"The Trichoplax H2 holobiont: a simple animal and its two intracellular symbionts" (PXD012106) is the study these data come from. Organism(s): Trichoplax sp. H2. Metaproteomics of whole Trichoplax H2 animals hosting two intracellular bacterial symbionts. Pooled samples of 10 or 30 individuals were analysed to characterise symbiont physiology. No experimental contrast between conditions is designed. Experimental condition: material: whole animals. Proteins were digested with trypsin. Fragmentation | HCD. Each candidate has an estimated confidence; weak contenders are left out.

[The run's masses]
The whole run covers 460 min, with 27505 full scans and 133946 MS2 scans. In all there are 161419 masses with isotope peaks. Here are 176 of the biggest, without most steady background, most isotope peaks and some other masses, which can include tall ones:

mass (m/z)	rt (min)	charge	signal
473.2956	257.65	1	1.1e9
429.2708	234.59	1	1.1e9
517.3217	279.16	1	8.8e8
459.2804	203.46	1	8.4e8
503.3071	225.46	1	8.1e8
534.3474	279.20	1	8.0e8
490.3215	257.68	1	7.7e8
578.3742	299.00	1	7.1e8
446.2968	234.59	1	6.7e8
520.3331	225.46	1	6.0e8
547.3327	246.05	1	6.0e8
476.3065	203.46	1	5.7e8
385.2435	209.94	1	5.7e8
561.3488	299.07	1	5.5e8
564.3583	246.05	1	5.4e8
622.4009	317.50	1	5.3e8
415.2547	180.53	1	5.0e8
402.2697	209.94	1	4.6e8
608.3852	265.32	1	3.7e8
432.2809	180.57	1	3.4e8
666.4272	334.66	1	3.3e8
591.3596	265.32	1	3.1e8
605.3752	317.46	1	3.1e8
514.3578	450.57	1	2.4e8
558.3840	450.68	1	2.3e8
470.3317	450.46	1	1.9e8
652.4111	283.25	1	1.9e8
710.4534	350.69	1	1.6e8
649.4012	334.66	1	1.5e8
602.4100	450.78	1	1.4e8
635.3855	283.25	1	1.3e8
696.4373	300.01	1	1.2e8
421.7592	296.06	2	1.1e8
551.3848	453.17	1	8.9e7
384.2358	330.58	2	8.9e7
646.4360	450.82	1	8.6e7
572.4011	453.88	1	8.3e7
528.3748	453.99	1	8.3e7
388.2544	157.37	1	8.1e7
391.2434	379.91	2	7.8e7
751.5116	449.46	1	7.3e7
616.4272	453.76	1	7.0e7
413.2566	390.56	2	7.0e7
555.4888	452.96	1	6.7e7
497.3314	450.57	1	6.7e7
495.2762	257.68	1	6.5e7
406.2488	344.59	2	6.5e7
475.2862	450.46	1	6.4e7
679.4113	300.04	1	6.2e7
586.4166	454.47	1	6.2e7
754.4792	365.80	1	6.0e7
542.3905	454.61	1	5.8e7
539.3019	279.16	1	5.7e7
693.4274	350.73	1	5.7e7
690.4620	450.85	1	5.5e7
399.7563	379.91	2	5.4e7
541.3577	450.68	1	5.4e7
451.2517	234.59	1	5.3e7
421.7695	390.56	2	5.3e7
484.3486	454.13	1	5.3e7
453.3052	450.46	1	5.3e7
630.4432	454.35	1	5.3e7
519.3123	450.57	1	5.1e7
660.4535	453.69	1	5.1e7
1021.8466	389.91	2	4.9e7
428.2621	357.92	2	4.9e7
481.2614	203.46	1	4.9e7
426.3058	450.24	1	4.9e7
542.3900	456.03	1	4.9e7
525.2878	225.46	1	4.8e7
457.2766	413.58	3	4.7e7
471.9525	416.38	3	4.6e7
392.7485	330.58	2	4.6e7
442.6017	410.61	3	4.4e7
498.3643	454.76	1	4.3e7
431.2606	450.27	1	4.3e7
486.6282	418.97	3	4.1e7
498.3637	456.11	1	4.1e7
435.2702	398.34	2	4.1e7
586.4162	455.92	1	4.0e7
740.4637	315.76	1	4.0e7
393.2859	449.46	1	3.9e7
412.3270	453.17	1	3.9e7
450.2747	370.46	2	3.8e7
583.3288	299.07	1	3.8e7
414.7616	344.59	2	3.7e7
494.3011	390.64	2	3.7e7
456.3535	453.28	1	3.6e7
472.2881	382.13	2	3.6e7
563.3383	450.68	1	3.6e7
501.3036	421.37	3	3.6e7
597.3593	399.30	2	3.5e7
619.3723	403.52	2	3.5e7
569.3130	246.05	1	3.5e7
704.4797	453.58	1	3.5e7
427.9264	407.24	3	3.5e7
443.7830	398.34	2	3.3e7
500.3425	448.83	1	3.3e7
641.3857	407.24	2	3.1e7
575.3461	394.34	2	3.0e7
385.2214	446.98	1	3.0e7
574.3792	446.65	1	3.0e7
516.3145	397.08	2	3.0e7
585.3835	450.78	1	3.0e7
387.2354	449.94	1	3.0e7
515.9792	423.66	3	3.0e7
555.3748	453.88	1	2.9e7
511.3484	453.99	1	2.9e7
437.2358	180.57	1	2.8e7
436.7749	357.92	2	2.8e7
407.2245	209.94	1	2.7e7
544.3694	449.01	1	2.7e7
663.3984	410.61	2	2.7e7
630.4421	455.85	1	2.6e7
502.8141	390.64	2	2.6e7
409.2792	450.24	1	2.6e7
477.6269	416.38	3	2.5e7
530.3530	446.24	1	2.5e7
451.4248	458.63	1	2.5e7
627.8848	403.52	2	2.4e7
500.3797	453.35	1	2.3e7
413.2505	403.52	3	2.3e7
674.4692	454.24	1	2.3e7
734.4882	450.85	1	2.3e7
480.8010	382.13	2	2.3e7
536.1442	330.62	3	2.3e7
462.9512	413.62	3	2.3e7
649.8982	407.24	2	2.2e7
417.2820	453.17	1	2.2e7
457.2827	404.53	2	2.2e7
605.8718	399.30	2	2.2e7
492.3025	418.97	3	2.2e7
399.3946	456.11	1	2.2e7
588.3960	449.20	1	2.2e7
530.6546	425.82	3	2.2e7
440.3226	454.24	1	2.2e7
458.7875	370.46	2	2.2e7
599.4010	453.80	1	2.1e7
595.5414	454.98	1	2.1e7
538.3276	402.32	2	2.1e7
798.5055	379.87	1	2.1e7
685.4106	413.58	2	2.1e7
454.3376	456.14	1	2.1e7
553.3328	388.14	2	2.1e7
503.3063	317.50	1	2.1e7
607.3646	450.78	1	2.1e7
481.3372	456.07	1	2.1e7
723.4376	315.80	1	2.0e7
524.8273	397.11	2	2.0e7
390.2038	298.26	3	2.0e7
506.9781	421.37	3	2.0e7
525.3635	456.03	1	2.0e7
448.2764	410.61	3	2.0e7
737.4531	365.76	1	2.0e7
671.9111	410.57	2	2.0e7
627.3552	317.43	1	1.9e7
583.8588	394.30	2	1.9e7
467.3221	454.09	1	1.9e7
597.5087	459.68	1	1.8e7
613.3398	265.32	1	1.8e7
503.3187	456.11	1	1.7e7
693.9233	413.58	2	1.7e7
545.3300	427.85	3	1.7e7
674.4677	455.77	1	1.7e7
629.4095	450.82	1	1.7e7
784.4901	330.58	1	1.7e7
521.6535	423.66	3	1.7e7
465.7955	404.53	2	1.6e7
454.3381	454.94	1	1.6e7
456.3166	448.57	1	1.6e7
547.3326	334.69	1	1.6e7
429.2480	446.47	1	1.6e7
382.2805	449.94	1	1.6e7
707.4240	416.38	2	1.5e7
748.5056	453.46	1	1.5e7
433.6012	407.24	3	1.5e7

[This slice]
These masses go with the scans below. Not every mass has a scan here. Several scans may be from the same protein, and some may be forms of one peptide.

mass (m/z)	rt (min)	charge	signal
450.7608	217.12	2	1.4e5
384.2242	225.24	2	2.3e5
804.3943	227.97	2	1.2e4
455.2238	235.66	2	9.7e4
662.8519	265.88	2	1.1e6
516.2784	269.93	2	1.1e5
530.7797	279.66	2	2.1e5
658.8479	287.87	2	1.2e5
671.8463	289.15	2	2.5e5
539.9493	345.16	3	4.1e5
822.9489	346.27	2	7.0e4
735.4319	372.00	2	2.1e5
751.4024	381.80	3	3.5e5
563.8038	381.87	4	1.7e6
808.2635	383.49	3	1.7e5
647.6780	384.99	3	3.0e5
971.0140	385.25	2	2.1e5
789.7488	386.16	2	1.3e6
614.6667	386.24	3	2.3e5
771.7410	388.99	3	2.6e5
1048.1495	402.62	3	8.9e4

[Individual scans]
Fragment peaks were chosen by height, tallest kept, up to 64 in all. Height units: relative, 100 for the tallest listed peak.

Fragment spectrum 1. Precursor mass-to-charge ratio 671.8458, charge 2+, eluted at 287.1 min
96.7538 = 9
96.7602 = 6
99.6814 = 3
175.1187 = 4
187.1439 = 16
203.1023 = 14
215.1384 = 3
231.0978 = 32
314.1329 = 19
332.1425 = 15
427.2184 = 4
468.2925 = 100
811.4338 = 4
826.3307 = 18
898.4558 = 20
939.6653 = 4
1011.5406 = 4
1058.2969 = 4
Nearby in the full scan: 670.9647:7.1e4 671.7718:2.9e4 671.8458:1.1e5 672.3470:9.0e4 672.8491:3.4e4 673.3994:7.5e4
Peak assignments: {"y1+ +R": 175.1187, "y4+ +PPV": 468.2925, "y7+ +VED": 811.4338, "y8+ +S": 898.4558, "y9+ +L": 1011.5406, "b2+ +TE": 231.0978, "b3+ +T": 332.1425, "b3-H2O+": 314.1329, "b4-H2O+": 427.2184, "a2+": 203.1023, "int TL-CO": 187.1439, "int TL": 215.1384}
Top candidate: TETLSVEDPPVR (high)
Protein: Electron transfer flavoprotein subunit beta (TRIADDRAFT_37485, B3RU85, Trichoplax adhaerens)

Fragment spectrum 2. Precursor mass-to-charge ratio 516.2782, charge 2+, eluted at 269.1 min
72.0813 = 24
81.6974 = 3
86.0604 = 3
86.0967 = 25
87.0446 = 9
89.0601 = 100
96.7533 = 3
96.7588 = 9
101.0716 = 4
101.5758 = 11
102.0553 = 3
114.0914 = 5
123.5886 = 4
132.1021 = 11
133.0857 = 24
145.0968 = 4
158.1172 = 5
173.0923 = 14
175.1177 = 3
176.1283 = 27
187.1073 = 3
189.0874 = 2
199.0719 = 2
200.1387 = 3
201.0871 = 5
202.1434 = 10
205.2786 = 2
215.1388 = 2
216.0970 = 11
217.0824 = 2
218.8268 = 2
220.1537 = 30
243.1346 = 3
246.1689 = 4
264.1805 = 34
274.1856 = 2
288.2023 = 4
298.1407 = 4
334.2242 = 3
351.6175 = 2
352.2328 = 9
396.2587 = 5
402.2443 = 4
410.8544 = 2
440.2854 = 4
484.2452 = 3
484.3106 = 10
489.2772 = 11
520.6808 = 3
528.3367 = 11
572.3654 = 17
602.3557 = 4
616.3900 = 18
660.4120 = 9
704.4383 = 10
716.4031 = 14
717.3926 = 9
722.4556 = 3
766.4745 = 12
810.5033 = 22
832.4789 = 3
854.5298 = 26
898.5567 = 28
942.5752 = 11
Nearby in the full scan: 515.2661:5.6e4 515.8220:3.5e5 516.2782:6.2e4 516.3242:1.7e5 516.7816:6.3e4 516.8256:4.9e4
Peak assignments: {"y1+ +R": 175.1177, "y2+ +V": 274.1856, "y3+ +Q": 402.2443, "y4+ +S": 489.2772, "y5+ +L": 602.3557, "y6+ +N": 716.4031, "b2+ +ES": 217.0824, "b2-H2O+": 199.0719, "b3-H2O+": 298.1407, "a1+": 102.0553, "a2+": 189.0874, "imm V": 72.0813, "imm L/I": 86.0967, "imm Q": 101.0716}
Top candidate: ESVNLSQVR (high)
Protein: Coatomer subunit delta (TRIADDRAFT_61957, B3SCF9, Trichoplax adhaerens)

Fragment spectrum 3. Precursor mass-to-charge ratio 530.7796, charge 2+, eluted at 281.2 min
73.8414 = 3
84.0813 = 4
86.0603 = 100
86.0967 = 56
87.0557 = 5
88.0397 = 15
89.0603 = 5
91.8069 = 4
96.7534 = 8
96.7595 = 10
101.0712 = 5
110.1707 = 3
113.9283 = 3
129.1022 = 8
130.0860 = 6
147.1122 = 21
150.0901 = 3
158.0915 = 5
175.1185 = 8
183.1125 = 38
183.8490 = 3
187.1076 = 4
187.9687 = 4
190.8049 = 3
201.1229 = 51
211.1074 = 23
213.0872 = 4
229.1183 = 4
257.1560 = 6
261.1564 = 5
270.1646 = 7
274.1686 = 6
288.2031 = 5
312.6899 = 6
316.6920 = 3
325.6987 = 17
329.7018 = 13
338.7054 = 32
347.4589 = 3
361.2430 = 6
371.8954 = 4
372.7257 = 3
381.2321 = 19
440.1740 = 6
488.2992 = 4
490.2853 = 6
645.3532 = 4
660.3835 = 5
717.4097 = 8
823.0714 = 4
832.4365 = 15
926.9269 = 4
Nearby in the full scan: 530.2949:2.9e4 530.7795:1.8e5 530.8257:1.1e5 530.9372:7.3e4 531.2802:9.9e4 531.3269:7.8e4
Peak assignments: {"y1+ +K": 147.1122, "y3+ +TI": 361.2430, "y4+ +E": 490.2853, "y6+ +GL": 660.3835, "y7+ +G": 717.4097, "y8+ +D": 832.4365, "b2+ +EV": 229.1183, "y1-H2O+": 129.1022, "y1-NH3+": 130.0860, "b2-H2O+": 211.1074, "b5-H2O+": 440.1740, "a2+": 201.1229, "imm K-NH3": 84.0813, "imm L/I": 86.0967, "imm D": 88.0397}
Top candidate: EVDGGLETIK (high)
Protein: Electron transfer flavoprotein subunit beta (TRIADDRAFT_37485, B3RU85, Trichoplax adhaerens)

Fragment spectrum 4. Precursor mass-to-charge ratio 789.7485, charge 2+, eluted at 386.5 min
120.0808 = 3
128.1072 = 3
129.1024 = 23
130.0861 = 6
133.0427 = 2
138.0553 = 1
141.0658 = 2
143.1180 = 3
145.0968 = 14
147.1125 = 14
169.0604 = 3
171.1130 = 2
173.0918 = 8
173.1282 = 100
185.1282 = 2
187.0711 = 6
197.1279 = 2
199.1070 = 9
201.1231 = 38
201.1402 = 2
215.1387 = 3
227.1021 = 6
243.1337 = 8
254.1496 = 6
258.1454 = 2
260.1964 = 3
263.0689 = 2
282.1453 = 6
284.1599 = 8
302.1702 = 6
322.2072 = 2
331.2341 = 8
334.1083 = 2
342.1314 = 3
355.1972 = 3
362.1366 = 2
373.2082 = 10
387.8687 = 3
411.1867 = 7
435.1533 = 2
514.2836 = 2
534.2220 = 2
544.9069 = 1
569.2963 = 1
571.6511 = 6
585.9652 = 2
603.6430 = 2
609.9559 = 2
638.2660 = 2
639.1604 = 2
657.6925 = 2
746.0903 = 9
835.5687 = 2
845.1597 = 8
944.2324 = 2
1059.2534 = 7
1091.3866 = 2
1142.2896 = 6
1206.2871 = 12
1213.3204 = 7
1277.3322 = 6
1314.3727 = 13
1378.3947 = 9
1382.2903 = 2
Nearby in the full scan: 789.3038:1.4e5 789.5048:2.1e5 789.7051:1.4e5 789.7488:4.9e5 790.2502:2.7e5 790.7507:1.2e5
Peak assignments: no ion series assigned
Top candidate: none found

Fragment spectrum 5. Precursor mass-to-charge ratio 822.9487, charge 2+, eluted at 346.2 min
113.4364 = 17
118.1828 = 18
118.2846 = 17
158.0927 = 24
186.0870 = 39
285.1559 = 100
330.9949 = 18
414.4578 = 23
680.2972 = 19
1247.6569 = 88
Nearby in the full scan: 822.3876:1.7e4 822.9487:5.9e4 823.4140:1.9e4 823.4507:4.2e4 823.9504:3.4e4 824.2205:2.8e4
Peak assignments: {"y13+": 1247.6569, "b2+ +NA": 186.0870, "b3+ +V": 285.1559, "a2+": 158.0927}
Top candidate: NAVITGSTSGIGLDIAR (low)
Protein: 3-oxoacyl-[acyl-carrier-protein] reductase (TRIADDRAFT_28580, B3S461, Trichoplax adhaerens), if the peptide is right

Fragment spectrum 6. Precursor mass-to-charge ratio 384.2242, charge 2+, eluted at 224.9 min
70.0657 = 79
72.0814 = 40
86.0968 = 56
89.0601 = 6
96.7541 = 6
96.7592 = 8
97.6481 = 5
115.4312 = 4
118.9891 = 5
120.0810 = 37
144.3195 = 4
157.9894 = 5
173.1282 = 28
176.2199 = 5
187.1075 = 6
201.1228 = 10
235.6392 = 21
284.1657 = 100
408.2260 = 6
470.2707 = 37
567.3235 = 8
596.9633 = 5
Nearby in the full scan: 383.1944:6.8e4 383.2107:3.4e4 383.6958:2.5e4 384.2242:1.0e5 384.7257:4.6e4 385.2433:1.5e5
Peak assignments: {"y4+": 470.2707, "y4++": 235.6392, "y5+ +P": 567.3235, "y5++": 284.1657, "b2+ +IS": 201.1228, "a2+": 173.1282, "imm P": 70.0657, "imm L/I": 86.0968}
Top candidate: ISPPTPR (medium)
Protein: Cytochrome c oxidase subunit 4 (TRIADDRAFT_60142, B3S7F0, Trichoplax adhaerens), if the peptide is right

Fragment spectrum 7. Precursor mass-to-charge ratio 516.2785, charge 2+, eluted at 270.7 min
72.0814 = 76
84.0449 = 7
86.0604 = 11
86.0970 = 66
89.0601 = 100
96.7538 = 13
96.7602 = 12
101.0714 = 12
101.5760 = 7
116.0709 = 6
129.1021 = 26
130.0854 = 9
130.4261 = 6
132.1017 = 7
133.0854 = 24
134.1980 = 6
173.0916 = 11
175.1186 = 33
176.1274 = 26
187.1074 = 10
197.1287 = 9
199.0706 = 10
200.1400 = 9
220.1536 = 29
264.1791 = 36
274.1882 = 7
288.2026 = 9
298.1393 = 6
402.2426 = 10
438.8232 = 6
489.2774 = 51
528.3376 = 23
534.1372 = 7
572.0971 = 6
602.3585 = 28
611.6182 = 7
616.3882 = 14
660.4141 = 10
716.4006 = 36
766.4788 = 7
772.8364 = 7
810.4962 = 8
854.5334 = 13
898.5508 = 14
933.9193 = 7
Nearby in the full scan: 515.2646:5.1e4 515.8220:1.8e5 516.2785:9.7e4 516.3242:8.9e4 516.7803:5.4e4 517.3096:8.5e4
The same precursor as scan 2, but 2 min later. Shared peaks include that scan's y1+, y2+, y3+, y4+, y5+ and y6+.
Peak assignments: {"y1+ +R": 175.1186, "y2+ +V": 274.1882, "y3+ +Q": 402.2426, "y4+ +S": 489.2774, "y5+ +L": 602.3585, "y6+ +N": 716.4006, "b2-H2O+": 199.0706, "b3-H2O+": 298.1393, "imm V": 72.0814, "imm E-H2O": 84.0449, "imm L/I": 86.0970, "imm Q": 101.0714}
Top candidate: ESVNLSQVR (high)
Protein: Coatomer subunit delta (TRIADDRAFT_61957, B3SCF9, Trichoplax adhaerens)

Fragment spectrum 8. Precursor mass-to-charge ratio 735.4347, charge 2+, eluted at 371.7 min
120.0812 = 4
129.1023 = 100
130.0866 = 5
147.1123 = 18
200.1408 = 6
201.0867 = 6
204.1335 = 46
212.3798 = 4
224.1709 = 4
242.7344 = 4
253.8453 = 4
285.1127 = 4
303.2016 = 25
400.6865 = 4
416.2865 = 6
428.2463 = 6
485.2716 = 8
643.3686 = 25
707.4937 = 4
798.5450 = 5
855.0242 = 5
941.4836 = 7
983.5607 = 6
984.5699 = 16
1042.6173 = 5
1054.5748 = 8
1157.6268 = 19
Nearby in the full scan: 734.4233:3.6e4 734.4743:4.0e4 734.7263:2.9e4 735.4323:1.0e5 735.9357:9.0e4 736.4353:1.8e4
Peak assignments: {"y1+ +K": 147.1123, "y2+ +G": 204.1335, "y3+ +V": 303.2016, "y4+ +I": 416.2865, "y8+": 798.5450, "y10+ +ED": 1042.6173, "y11+ +D": 1157.6268, "y12++ +K": 643.3686, "b4+": 428.2463, "b9+": 941.4836, "b10+ +I": 1054.5748, "y1-H2O+": 129.1023, "y1-NH3+": 130.0866, "int AK": 200.1408}
Top candidate: LAKDEDVGLIIVGK (high)
Protein: Electron transfer flavoprotein subunit beta (TRIADDRAFT_37485, B3RU85, Trichoplax adhaerens)

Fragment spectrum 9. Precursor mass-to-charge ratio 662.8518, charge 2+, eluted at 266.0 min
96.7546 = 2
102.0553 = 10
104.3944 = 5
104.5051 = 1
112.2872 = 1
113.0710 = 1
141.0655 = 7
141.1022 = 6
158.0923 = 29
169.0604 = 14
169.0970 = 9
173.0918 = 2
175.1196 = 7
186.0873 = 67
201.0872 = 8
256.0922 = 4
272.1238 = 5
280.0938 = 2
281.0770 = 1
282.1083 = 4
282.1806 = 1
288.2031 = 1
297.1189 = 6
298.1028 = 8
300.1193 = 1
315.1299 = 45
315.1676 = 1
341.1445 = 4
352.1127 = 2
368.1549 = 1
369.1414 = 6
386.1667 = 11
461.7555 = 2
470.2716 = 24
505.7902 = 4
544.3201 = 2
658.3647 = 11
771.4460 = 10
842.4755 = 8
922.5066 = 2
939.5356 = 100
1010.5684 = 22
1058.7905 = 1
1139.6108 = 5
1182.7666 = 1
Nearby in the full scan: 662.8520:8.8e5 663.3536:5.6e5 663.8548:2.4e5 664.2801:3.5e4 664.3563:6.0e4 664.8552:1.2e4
Peak assignments: {"y1+ +R": 175.1196, "y2+ +L": 288.2031, "y4+ +QQ": 544.3201, "y5+ +N": 658.3647, "y6+ +I": 771.4460, "y7+ +A": 842.4755, "y8+ +P": 939.5356, "y8++": 470.2716, "y9+ +A": 1010.5684, "y9++": 505.7902, "y10+ +E": 1139.6108, "b2+ +NA": 186.0873, "b3+ +E": 315.1299, "b4+ +A": 386.1667, "y8-NH3+": 922.5066, "y8-NH3++": 461.7555, "b2-NH3+": 169.0604, "b3-H2O+": 297.1189, "b3-NH3+": 298.1028, "b4-H2O+": 368.1549, "b4-NH3+": 369.1414, "a2+": 158.0923, "int AP-CO": 141.1022, "int AP": 169.0970, "int AE-CO": 173.0918, "int AE": 201.0872, "int AEA": 272.1238, "int PAI": 282.1806, "imm E": 102.0553}
Top candidate: NAEAPAINQQLR (high)
Protein: Cytochrome c oxidase subunit 4 (TRIADDRAFT_60142, B3S7F0, Trichoplax adhaerens)

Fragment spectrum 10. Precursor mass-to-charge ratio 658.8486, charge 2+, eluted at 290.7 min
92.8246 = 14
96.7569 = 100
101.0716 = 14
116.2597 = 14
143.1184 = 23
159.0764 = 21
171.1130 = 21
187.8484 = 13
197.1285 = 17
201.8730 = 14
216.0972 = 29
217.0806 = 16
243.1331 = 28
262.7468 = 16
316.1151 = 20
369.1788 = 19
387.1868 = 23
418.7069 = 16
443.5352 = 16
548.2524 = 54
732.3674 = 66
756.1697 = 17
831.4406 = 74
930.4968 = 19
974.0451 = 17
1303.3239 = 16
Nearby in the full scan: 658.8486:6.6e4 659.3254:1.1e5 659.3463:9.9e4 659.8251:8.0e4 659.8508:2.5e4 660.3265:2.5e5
Peak assignments: {"y5+": 548.2524, "y7+ +AI": 732.3674, "y8+ +V": 831.4406, "y9+ +V": 930.4968, "b2+ +VA": 171.1130, "b4+ +SE": 387.1868, "b4-H2O+": 369.1788, "a2+": 143.1184, "int AS": 159.0764, "int SE": 217.0806}
Top candidate: VASEVVAISC[Carbamidomethyl]GPK (fairly high)
Protein: Electron transfer flavoprotein subunit beta (TRIADDRAFT_37485, B3RU85, Trichoplax adhaerens)

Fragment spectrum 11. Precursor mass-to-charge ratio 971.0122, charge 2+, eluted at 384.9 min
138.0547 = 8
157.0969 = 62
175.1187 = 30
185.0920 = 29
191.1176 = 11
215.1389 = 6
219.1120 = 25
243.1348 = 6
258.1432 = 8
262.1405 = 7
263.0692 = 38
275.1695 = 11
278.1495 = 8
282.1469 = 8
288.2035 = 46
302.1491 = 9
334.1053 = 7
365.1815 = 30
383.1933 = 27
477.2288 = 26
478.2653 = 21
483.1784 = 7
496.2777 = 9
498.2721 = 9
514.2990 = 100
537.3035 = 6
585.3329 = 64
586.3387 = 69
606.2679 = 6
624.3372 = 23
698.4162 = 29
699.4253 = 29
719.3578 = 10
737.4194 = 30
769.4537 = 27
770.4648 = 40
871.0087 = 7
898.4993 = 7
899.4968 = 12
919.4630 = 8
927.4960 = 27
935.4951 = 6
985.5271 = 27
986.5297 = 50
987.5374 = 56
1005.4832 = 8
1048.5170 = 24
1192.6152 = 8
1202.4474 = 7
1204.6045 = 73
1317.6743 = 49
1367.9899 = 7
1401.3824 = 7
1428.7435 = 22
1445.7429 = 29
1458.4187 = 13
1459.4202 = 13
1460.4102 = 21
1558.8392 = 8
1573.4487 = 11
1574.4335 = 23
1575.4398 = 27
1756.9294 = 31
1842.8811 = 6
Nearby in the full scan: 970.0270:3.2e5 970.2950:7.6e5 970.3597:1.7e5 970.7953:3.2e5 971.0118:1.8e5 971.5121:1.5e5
Peak assignments: {"y2+ +QK": 275.1695, "y4+ +SD": 477.2288, "y5+ +E": 606.2679, "y6+ +L": 719.3578, "y8+ +SI": 919.4630, "y9+ +E": 1048.5170, "y11+ +GV": 1204.6045, "y12+ +L": 1317.6743, "y13+ +Q": 1445.7429, "y14+ +I": 1558.8392, "y16+ +PT": 1756.9294, "y17++ +P": 927.4960, "b2+ +SP": 185.0920, "b3+ +P": 282.1469, "b4+ +T": 383.1933, "b5+ +I": 496.2777, "b6+ +Q": 624.3372, "b7+ +L": 737.4194, "y2-NH3+": 258.1432, "y13-NH3+": 1428.7435, "b4-H2O+": 365.1815, "b5-H2O+": 478.2653, "a2+": 157.0969, "int PPTIQ": 537.3035}
Top candidate: SPPTIQLGVESILESDQK (high)
Protein: NADH-ubiquinone oxidoreductase chain 6 (nad6, Q1AGX1, Trichoplax adhaerens)

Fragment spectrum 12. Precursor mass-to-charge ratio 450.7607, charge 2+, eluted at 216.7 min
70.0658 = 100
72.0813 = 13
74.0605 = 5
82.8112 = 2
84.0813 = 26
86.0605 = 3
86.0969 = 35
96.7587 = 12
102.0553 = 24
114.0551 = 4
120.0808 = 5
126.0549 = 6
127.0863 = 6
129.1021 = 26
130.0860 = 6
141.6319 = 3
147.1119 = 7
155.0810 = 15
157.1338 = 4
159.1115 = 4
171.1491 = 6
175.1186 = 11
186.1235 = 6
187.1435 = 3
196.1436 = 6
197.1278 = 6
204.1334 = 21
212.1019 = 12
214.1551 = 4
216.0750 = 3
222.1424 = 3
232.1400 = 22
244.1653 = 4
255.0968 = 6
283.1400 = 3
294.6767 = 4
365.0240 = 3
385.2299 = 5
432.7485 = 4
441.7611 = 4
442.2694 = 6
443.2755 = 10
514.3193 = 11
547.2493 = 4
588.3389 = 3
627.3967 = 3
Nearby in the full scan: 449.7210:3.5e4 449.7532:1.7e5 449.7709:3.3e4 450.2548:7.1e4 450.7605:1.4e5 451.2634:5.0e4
Peak assignments: no ion series assigned
Top candidate: no peptide assigned

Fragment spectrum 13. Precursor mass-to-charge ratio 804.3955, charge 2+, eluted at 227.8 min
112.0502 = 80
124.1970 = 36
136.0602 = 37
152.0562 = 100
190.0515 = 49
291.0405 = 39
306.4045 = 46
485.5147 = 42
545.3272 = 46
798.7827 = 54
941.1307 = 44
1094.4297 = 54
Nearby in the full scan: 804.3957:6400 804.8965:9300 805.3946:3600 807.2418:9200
Peak assignments: {"y5+": 545.3272, "b1+ +[Acetyl]-M[Oxidation]": 190.0515}
Top candidate: [Acetyl]-M[Oxidation]ESTTDVIQPISTK (low)
Protein: Synembryn-A (TRIADDRAFT_63823, B3RUD0, Trichoplax adhaerens), if the peptide is right

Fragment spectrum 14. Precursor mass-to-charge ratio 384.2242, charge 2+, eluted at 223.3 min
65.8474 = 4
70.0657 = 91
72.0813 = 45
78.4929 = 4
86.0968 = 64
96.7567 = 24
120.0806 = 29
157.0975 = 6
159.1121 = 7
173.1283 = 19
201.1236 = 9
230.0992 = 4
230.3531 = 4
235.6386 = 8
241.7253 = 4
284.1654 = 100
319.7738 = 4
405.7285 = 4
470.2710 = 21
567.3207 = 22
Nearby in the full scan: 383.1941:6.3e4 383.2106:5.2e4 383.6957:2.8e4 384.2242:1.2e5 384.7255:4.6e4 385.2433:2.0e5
Peak assignments: {"y4+": 470.2710, "y4++": 235.6386, "y5+ +P": 567.3207, "y5++": 284.1654, "b2+ +IS": 201.1236, "a2+": 173.1283, "imm P": 70.0657, "imm L/I": 86.0968}
Top candidate: ISPPTPR (fairly high)
Protein: Cytochrome c oxidase subunit 4 (TRIADDRAFT_60142, B3S7F0, Trichoplax adhaerens)

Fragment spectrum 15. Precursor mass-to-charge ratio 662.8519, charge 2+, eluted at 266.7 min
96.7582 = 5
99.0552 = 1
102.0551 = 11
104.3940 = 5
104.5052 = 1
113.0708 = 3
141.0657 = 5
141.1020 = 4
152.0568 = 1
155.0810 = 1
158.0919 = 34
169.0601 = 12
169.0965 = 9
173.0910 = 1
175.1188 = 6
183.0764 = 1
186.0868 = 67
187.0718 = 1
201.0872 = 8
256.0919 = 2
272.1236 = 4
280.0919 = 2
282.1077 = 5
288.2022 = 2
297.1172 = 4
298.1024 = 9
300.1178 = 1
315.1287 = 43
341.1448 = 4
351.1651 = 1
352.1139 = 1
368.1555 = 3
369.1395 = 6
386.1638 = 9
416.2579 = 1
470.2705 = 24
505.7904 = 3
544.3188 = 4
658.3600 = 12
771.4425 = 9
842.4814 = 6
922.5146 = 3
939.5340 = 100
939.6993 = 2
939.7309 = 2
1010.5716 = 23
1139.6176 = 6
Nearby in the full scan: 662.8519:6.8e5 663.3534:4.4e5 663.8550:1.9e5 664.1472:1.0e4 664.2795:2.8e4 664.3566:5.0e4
The same precursor as scan 9. Recurring here: that scan's y5+, y6+, y7+, y8+, y8++, y9+, y9++ and y10+.
Peak assignments: {"y1+ +R": 175.1188, "y2+ +L": 288.2022, "y3+ +Q": 416.2579, "y4+ +Q": 544.3188, "y5+ +N": 658.3600, "y6+ +I": 771.4425, "y7+ +A": 842.4814, "y8+ +P": 939.5340, "y8++": 470.2705, "y9+ +A": 1010.5716, "y9++": 505.7904, "y10+ +E": 1139.6176, "b2+ +NA": 186.0868, "b3+ +E": 315.1287, "b4+ +A": 386.1638, "y8-NH3+": 922.5146, "b2-NH3+": 169.0601, "b3-H2O+": 297.1172, "b3-NH3+": 298.1024, "b4-H2O+": 368.1555, "b4-NH3+": 369.1395, "a2+": 158.0919, "int AP-CO": 141.1020, "int AP": 169.0965, "int AE-CO": 173.0910, "int AE-H2O": 183.0764, "int AE": 201.0872, "int AEA": 272.1236, "imm E": 102.0551}
Top candidate: NAEAPAINQQLR (high)
Protein: Cytochrome c oxidase subunit 4 (TRIADDRAFT_60142, B3S7F0, Trichoplax adhaerens)

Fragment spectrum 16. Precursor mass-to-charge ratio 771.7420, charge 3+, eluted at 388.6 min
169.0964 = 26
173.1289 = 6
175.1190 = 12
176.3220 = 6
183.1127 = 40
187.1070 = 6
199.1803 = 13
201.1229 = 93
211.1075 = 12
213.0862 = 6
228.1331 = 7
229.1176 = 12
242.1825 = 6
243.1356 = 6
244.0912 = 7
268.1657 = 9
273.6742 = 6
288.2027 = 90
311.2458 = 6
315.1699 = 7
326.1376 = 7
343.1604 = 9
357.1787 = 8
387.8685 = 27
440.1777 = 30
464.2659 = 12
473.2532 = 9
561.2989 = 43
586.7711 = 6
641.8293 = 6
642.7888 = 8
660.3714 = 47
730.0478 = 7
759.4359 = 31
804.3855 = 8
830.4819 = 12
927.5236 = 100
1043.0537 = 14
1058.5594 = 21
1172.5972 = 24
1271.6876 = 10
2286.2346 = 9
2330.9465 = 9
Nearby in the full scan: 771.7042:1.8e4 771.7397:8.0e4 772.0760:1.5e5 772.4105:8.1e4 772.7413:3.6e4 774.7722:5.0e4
Peak assignments: {"y1+ +R": 175.1190, "y2+ +L": 288.2027, "y5+ +SAD": 561.2989, "y6+ +V": 660.3714, "y7+ +V": 759.4359, "y8+ +A": 830.4819, "y9+ +P": 927.5236, "y9++": 464.2659, "y10+ +M": 1058.5594, "y11+ +N": 1172.5972, "y12+ +V": 1271.6876, "y20++": 1043.0537, "b2+ +EV": 229.1176, "b2-H2O+": 211.1075, "b3-H2O+": 326.1376, "b5-H2O+": 440.1777, "a2+": 201.1229, "int PA": 169.0964, "int VS": 187.1070, "int GGL": 228.1331, "int LE": 243.1356, "int PAV": 268.1657, "int DGGL": 343.1604, "int GGLE": 357.1787, "int KVNM": 473.2532}
Top candidate: EVDGGLETIKVNMPAVVSADLR (high)
Protein: Electron transfer flavoprotein subunit beta (TRIADDRAFT_37485, B3RU85, Trichoplax adhaerens)

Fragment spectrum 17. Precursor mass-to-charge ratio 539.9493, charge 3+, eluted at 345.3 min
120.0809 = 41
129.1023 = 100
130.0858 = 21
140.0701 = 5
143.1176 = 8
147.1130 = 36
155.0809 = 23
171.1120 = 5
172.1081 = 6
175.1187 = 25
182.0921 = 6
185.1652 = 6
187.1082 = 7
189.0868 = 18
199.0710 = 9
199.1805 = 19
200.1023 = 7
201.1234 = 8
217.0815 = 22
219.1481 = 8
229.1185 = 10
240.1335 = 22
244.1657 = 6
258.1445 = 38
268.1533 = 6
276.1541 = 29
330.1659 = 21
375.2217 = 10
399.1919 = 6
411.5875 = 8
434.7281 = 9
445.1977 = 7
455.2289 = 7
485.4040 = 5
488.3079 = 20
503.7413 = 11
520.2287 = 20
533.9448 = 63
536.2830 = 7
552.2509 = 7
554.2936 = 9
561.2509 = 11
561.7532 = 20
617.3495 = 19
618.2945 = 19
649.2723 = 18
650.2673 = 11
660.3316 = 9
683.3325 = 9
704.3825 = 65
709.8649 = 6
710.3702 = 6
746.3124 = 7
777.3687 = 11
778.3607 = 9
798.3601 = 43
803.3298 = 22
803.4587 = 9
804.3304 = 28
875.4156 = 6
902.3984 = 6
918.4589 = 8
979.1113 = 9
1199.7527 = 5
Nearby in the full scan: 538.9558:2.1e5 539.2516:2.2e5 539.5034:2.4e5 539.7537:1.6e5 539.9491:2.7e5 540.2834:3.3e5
Peak assignments: {"y1+ +K": 147.1130, "y2+ +E": 276.1541, "y3+ +V": 375.2217, "y4+ +L": 488.3079, "y5+ +E": 617.3495, "y6+ +S": 704.3825, "y7+ +V": 803.4587, "y13++": 709.8649, "b2+ +QA": 200.1023, "y1-H2O+": 129.1023, "y1-NH3+": 130.0858, "y2-H2O+": 258.1445, "b2-H2O+": 182.0921, "b5-NH3+": 455.2289, "b6-NH3+": 554.2936, "b7-NH3+": 683.3325, "b8-NH3+": 798.3601, "b8-H2O++": 399.1919, "a2+": 172.1081, "precursor-H2O+++": 533.9448, "int SEL": 330.1659, "y13++ isotope": 710.3702}
Top candidate: QAGSKVEDVSELVEK (high)
Protein: Electron transfer flavoprotein subunit beta (TRIADDRAFT_37485, B3RU85, Trichoplax adhaerens)

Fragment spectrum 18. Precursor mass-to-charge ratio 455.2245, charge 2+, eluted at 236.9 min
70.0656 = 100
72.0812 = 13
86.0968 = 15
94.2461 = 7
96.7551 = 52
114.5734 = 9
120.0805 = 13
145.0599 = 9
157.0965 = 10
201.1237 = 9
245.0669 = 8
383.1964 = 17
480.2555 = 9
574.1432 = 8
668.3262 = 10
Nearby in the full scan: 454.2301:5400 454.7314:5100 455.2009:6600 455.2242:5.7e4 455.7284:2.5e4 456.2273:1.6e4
Peak assignments: {"y4+": 480.2555, "y6+ +ST": 668.3262, "y7++ +P": 383.1964, "b2+ +SG": 145.0599, "imm P": 70.0656, "imm F": 120.0805}
Top candidate: SGPSTTFGR (fairly high)
Protein: NADH-ubiquinone oxidoreductase chain 6 (nad6, Q1AGX1, Trichoplax adhaerens)

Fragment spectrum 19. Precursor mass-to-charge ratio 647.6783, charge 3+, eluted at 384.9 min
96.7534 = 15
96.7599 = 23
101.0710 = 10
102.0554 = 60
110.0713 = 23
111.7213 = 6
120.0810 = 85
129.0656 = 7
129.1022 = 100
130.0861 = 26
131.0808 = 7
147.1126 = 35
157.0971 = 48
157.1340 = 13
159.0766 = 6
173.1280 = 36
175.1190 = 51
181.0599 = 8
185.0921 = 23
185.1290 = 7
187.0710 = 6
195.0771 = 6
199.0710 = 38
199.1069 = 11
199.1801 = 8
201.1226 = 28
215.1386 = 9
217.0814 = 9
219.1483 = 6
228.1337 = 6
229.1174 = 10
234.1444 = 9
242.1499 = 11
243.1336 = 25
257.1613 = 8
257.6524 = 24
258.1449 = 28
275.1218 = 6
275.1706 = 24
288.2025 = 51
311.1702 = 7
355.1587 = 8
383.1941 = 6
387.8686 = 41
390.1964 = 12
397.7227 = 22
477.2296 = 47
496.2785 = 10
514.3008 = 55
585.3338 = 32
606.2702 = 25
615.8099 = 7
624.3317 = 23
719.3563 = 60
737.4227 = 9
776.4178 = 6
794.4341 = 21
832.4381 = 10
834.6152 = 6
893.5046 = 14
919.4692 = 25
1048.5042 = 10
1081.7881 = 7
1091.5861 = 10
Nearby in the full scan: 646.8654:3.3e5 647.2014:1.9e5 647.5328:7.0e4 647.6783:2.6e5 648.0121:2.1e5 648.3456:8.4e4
Same neutral mass as scan 11, in a different charge state and at about the same time. The peaks in common include that scan's b6+, b7+, y2+, y4+, y5+, y6+, y8+ and y9+.
Peak assignments: {"y1+ +K": 147.1126, "y2+ +Q": 275.1706, "y3+ +D": 390.1964, "y4+ +S": 477.2296, "y5+ +E": 606.2702, "y6+ +L": 719.3563, "y7+ +I": 832.4381, "y8+ +S": 919.4692, "y9+ +E": 1048.5042, "b2+ +SP": 185.0921, "b4+ +PT": 383.1941, "b5+ +I": 496.2785, "b6+ +Q": 624.3317, "b7+ +L": 737.4227, "b8+ +G": 794.4341, "b9+ +V": 893.5046, "y1-H2O+": 129.1022, "y1-NH3+": 130.0861, "y2-H2O+": 257.1613, "y2-NH3+": 258.1449, "b8-H2O+": 776.4178, "a2+": 157.0971, "imm Q": 101.0710, "imm E": 102.0554}
Top candidate: SPPTIQLGVESILESDQK (high)
Protein: NADH-ubiquinone oxidoreductase chain 6 (nad6, Q1AGX1, Trichoplax adhaerens)

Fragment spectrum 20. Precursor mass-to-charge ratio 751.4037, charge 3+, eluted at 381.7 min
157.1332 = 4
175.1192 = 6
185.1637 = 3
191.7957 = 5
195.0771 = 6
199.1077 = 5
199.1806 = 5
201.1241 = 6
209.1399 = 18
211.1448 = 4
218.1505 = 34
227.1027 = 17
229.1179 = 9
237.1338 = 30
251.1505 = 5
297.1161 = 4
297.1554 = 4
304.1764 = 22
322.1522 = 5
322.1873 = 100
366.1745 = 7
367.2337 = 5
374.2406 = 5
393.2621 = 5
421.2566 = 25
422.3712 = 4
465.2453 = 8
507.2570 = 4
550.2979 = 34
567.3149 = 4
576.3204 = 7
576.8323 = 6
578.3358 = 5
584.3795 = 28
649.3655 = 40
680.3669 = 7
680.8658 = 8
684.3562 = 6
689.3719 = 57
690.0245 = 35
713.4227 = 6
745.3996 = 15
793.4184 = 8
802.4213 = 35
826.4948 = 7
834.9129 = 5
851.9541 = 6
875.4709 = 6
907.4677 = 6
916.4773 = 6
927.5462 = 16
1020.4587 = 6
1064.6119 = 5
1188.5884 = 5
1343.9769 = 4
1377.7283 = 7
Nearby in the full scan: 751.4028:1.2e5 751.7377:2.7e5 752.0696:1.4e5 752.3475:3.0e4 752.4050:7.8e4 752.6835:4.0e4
Peak assignments: {"y2+ +AK": 218.1505, "y4+ +GV": 374.2406, "y6+ +PL": 584.3795, "y7+ +E": 713.4227, "y8+ +L": 826.4948, "y9+ +T": 927.5462, "y10+ +H": 1064.6119, "y11++ +S": 576.3204, "y13+ +PE": 1377.7283, "y13++": 689.3719, "y15++ +PE": 802.4213, "y16++ +V": 851.9541, "y17++ +E": 916.4773, "y19+++ +HV": 690.0245, "b3+ +AIH": 322.1873, "b4+ +V": 421.2566, "b5+ +E": 550.2979, "b6+ +V": 649.3655, "b8+ +PE": 875.4709, "b11+ +PES": 1188.5884, "b15++": 834.9129, "y2-NH3+": 201.1241, "y11-H2O++": 567.3149, "y13-H2O++": 680.3669, "y13-NH3++": 680.8658, "y15-H2O++": 793.4184, "y17-H2O++": 907.4677, "b3-H2O+": 304.1764, "a2+": 157.1332, "a4+": 393.2621, "precursor-H2O+++": 745.3996, "int PE-CO": 199.1077, "int HV-CO": 209.1399, "int PL": 211.1448, "int PE": 227.1027, "int VE": 229.1179, "int HV": 237.1338, "int IH": 251.1505, "int HVE": 366.1745, "int PLGV": 367.2337, "int HVEV": 465.2453}
Top candidate: AIHVEVPEPESHTLEPLGVAK (high)
Protein: Electron transfer flavoprotein subunit beta (TRIADDRAFT_37485, B3RU85, Trichoplax adhaerens)

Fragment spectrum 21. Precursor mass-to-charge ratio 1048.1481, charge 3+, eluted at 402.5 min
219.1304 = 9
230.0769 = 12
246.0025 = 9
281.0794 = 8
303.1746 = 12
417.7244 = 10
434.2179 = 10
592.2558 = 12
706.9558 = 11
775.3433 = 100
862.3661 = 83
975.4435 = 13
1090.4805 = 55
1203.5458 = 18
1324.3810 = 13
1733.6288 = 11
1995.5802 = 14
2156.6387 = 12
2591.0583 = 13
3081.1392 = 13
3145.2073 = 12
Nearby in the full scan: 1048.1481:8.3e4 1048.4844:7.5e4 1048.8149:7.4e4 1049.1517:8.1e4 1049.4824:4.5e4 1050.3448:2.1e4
Peak assignments: {"y2+ +QR": 303.1746, "y3+ +M": 434.2179, "y6+ +PED": 775.3433, "y7+ +S": 862.3661, "y8+ +L": 975.4435, "y9+ +D": 1090.4805, "y10+ +L": 1203.5458}
Top candidate: KTEPC[Carbamidomethyl]QSFVDGDLVESFLDLSPEDMQR (fairly high)
Protein: DNA damage-binding protein 1 (TRIADDRAFT_18324, B3RLC6, Trichoplax adhaerens)

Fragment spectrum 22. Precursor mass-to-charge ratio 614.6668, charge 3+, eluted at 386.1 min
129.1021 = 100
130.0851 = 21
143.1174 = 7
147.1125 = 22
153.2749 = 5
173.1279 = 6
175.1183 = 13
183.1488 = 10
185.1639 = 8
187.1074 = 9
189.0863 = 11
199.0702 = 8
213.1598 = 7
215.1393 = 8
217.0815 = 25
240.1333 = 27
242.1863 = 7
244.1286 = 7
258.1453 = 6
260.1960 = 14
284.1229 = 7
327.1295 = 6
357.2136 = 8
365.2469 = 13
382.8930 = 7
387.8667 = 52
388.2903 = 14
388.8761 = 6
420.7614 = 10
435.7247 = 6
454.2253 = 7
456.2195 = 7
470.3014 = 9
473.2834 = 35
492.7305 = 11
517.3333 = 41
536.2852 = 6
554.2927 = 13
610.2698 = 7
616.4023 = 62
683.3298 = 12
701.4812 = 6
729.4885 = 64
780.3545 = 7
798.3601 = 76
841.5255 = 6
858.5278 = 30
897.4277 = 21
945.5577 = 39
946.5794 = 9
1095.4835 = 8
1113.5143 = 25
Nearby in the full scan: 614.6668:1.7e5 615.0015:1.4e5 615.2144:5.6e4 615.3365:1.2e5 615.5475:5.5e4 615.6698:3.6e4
Peak assignments: {"y1+ +K": 147.1125, "y2+ +L": 260.1960, "y3+ +K": 388.2903, "y4+ +E": 517.3333, "y5+ +V": 616.4023, "y6+ +L": 729.4885, "y6++": 365.2469, "y7+ +E": 858.5278, "y8+ +S": 945.5577, "y8++": 473.2834, "b4+": 327.1295, "b6+ +KV": 554.2927, "b7+ +E": 683.3298, "b8+ +D": 798.3601, "b9+ +V": 897.4277, "b10++ +S": 492.7305, "b11+ +E": 1113.5143, "y1-H2O+": 129.1021, "y1-NH3+": 130.0851, "y2-H2O+": 242.1863, "y7-H2O++": 420.7614, "b6-H2O+": 536.2852, "b8-H2O+": 780.3545, "b11-H2O+": 1095.4835, "int LV-CO": 185.1639, "int VS": 187.1074, "int SE-CO": 189.0863, "int SE-H2O": 199.0702, "int LV": 213.1598, "int SE": 217.0815, "int EK-H2O": 240.1333, "int EK": 258.1453, "int KVE": 357.2136}
Top candidate: [Gln->pyro-Glu]-QAGSKVEDVSELVEKLK (high)
Protein: Electron transfer flavoprotein subunit beta (TRIADDRAFT_37485, B3RU85, Trichoplax adhaerens)

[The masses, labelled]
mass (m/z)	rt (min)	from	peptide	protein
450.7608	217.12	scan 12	unlabelled	-
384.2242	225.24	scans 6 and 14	ISPPTPR	Cytochrome c oxidase subunit 4 (B3S7F0)
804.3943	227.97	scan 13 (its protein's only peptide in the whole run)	[Acetyl]-M[Oxidation]ESTTDVIQPISTK (only a guess)	Synembryn-A (B3RUD0), if the peptide is right (rests on one peptide)
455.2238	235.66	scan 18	SGPSTTFGR	nad6
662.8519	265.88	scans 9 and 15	NAEAPAINQQLR	Cytochrome c oxidase subunit 4 (B3S7F0)
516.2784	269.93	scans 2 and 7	ESVNLSQVR	Coatomer subunit delta (B3SCF9)
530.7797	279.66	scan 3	EVDGGLETIK	Electron transfer flavoprotein subunit beta (B3RU85)
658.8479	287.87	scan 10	VASEVVAISC[Carbamidomethyl]GPK	Electron transfer flavoprotein subunit beta (B3RU85)
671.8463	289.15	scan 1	TETLSVEDPPVR	Electron transfer flavoprotein subunit beta (B3RU85)
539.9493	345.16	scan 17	QAGSKVEDVSELVEK	Electron transfer flavoprotein subunit beta (B3RU85)
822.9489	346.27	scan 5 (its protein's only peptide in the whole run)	NAVITGSTSGIGLDIAR (uncertain)	3-oxoacyl-[acyl-carrier-protein] reductase (B3S461), if the peptide is right (rests on one peptide)
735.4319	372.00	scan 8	LAKDEDVGLIIVGK	Electron transfer flavoprotein subunit beta (B3RU85)
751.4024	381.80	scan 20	AIHVEVPEPESHTLEPLGVAK	Electron transfer flavoprotein subunit beta (B3RU85)
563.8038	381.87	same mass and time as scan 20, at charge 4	AIHVEVPEPESHTLEPLGVAK	Electron transfer flavoprotein subunit beta (B3RU85)
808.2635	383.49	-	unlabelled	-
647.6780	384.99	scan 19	SPPTIQLGVESILESDQK	nad6
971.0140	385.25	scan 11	SPPTIQLGVESILESDQK	nad6
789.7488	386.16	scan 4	unlabelled	-
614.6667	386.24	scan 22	[Gln->pyro-Glu]-QAGSKVEDVSELVEKLK	Electron transfer flavoprotein subunit beta (B3RU85)
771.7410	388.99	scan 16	EVDGGLETIKVNMPAVVSADLR	Electron transfer flavoprotein subunit beta (B3RU85)
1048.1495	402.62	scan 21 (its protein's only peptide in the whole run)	KTEPC[Carbamidomethyl]QSFVDGDLVESFLDLSPEDMQR	DNA damage-binding protein 1 (B3RLC6) (rests on one peptide)

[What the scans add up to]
- Scans 1, 3, 8, 10, 16, 17, 20 and 22: 8 peptides of Electron transfer flavoprotein subunit beta (TRIADDRAFT_37485, B3RU85, Trichoplax adhaerens). These scans cover residues 56-68, 85-105, 110-123, 164-185 and 221-249 of its 254 residues.
- Scans 9, 14 and 15: 2 peptides of Cytochrome c oxidase subunit 4 (TRIADDRAFT_60142, B3S7F0, Trichoplax adhaerens). These scans cover residues 27-38 and 104-110 of its 191 residues. Scan 6 may belong here too.
- Scans 11, 18 and 19: 2 peptides of NADH-ubiquinone oxidoreductase chain 6 (nad6, Q1AGX1, Trichoplax adhaerens). These scans cover residues 125-133 and 197-214 of its 308 residues.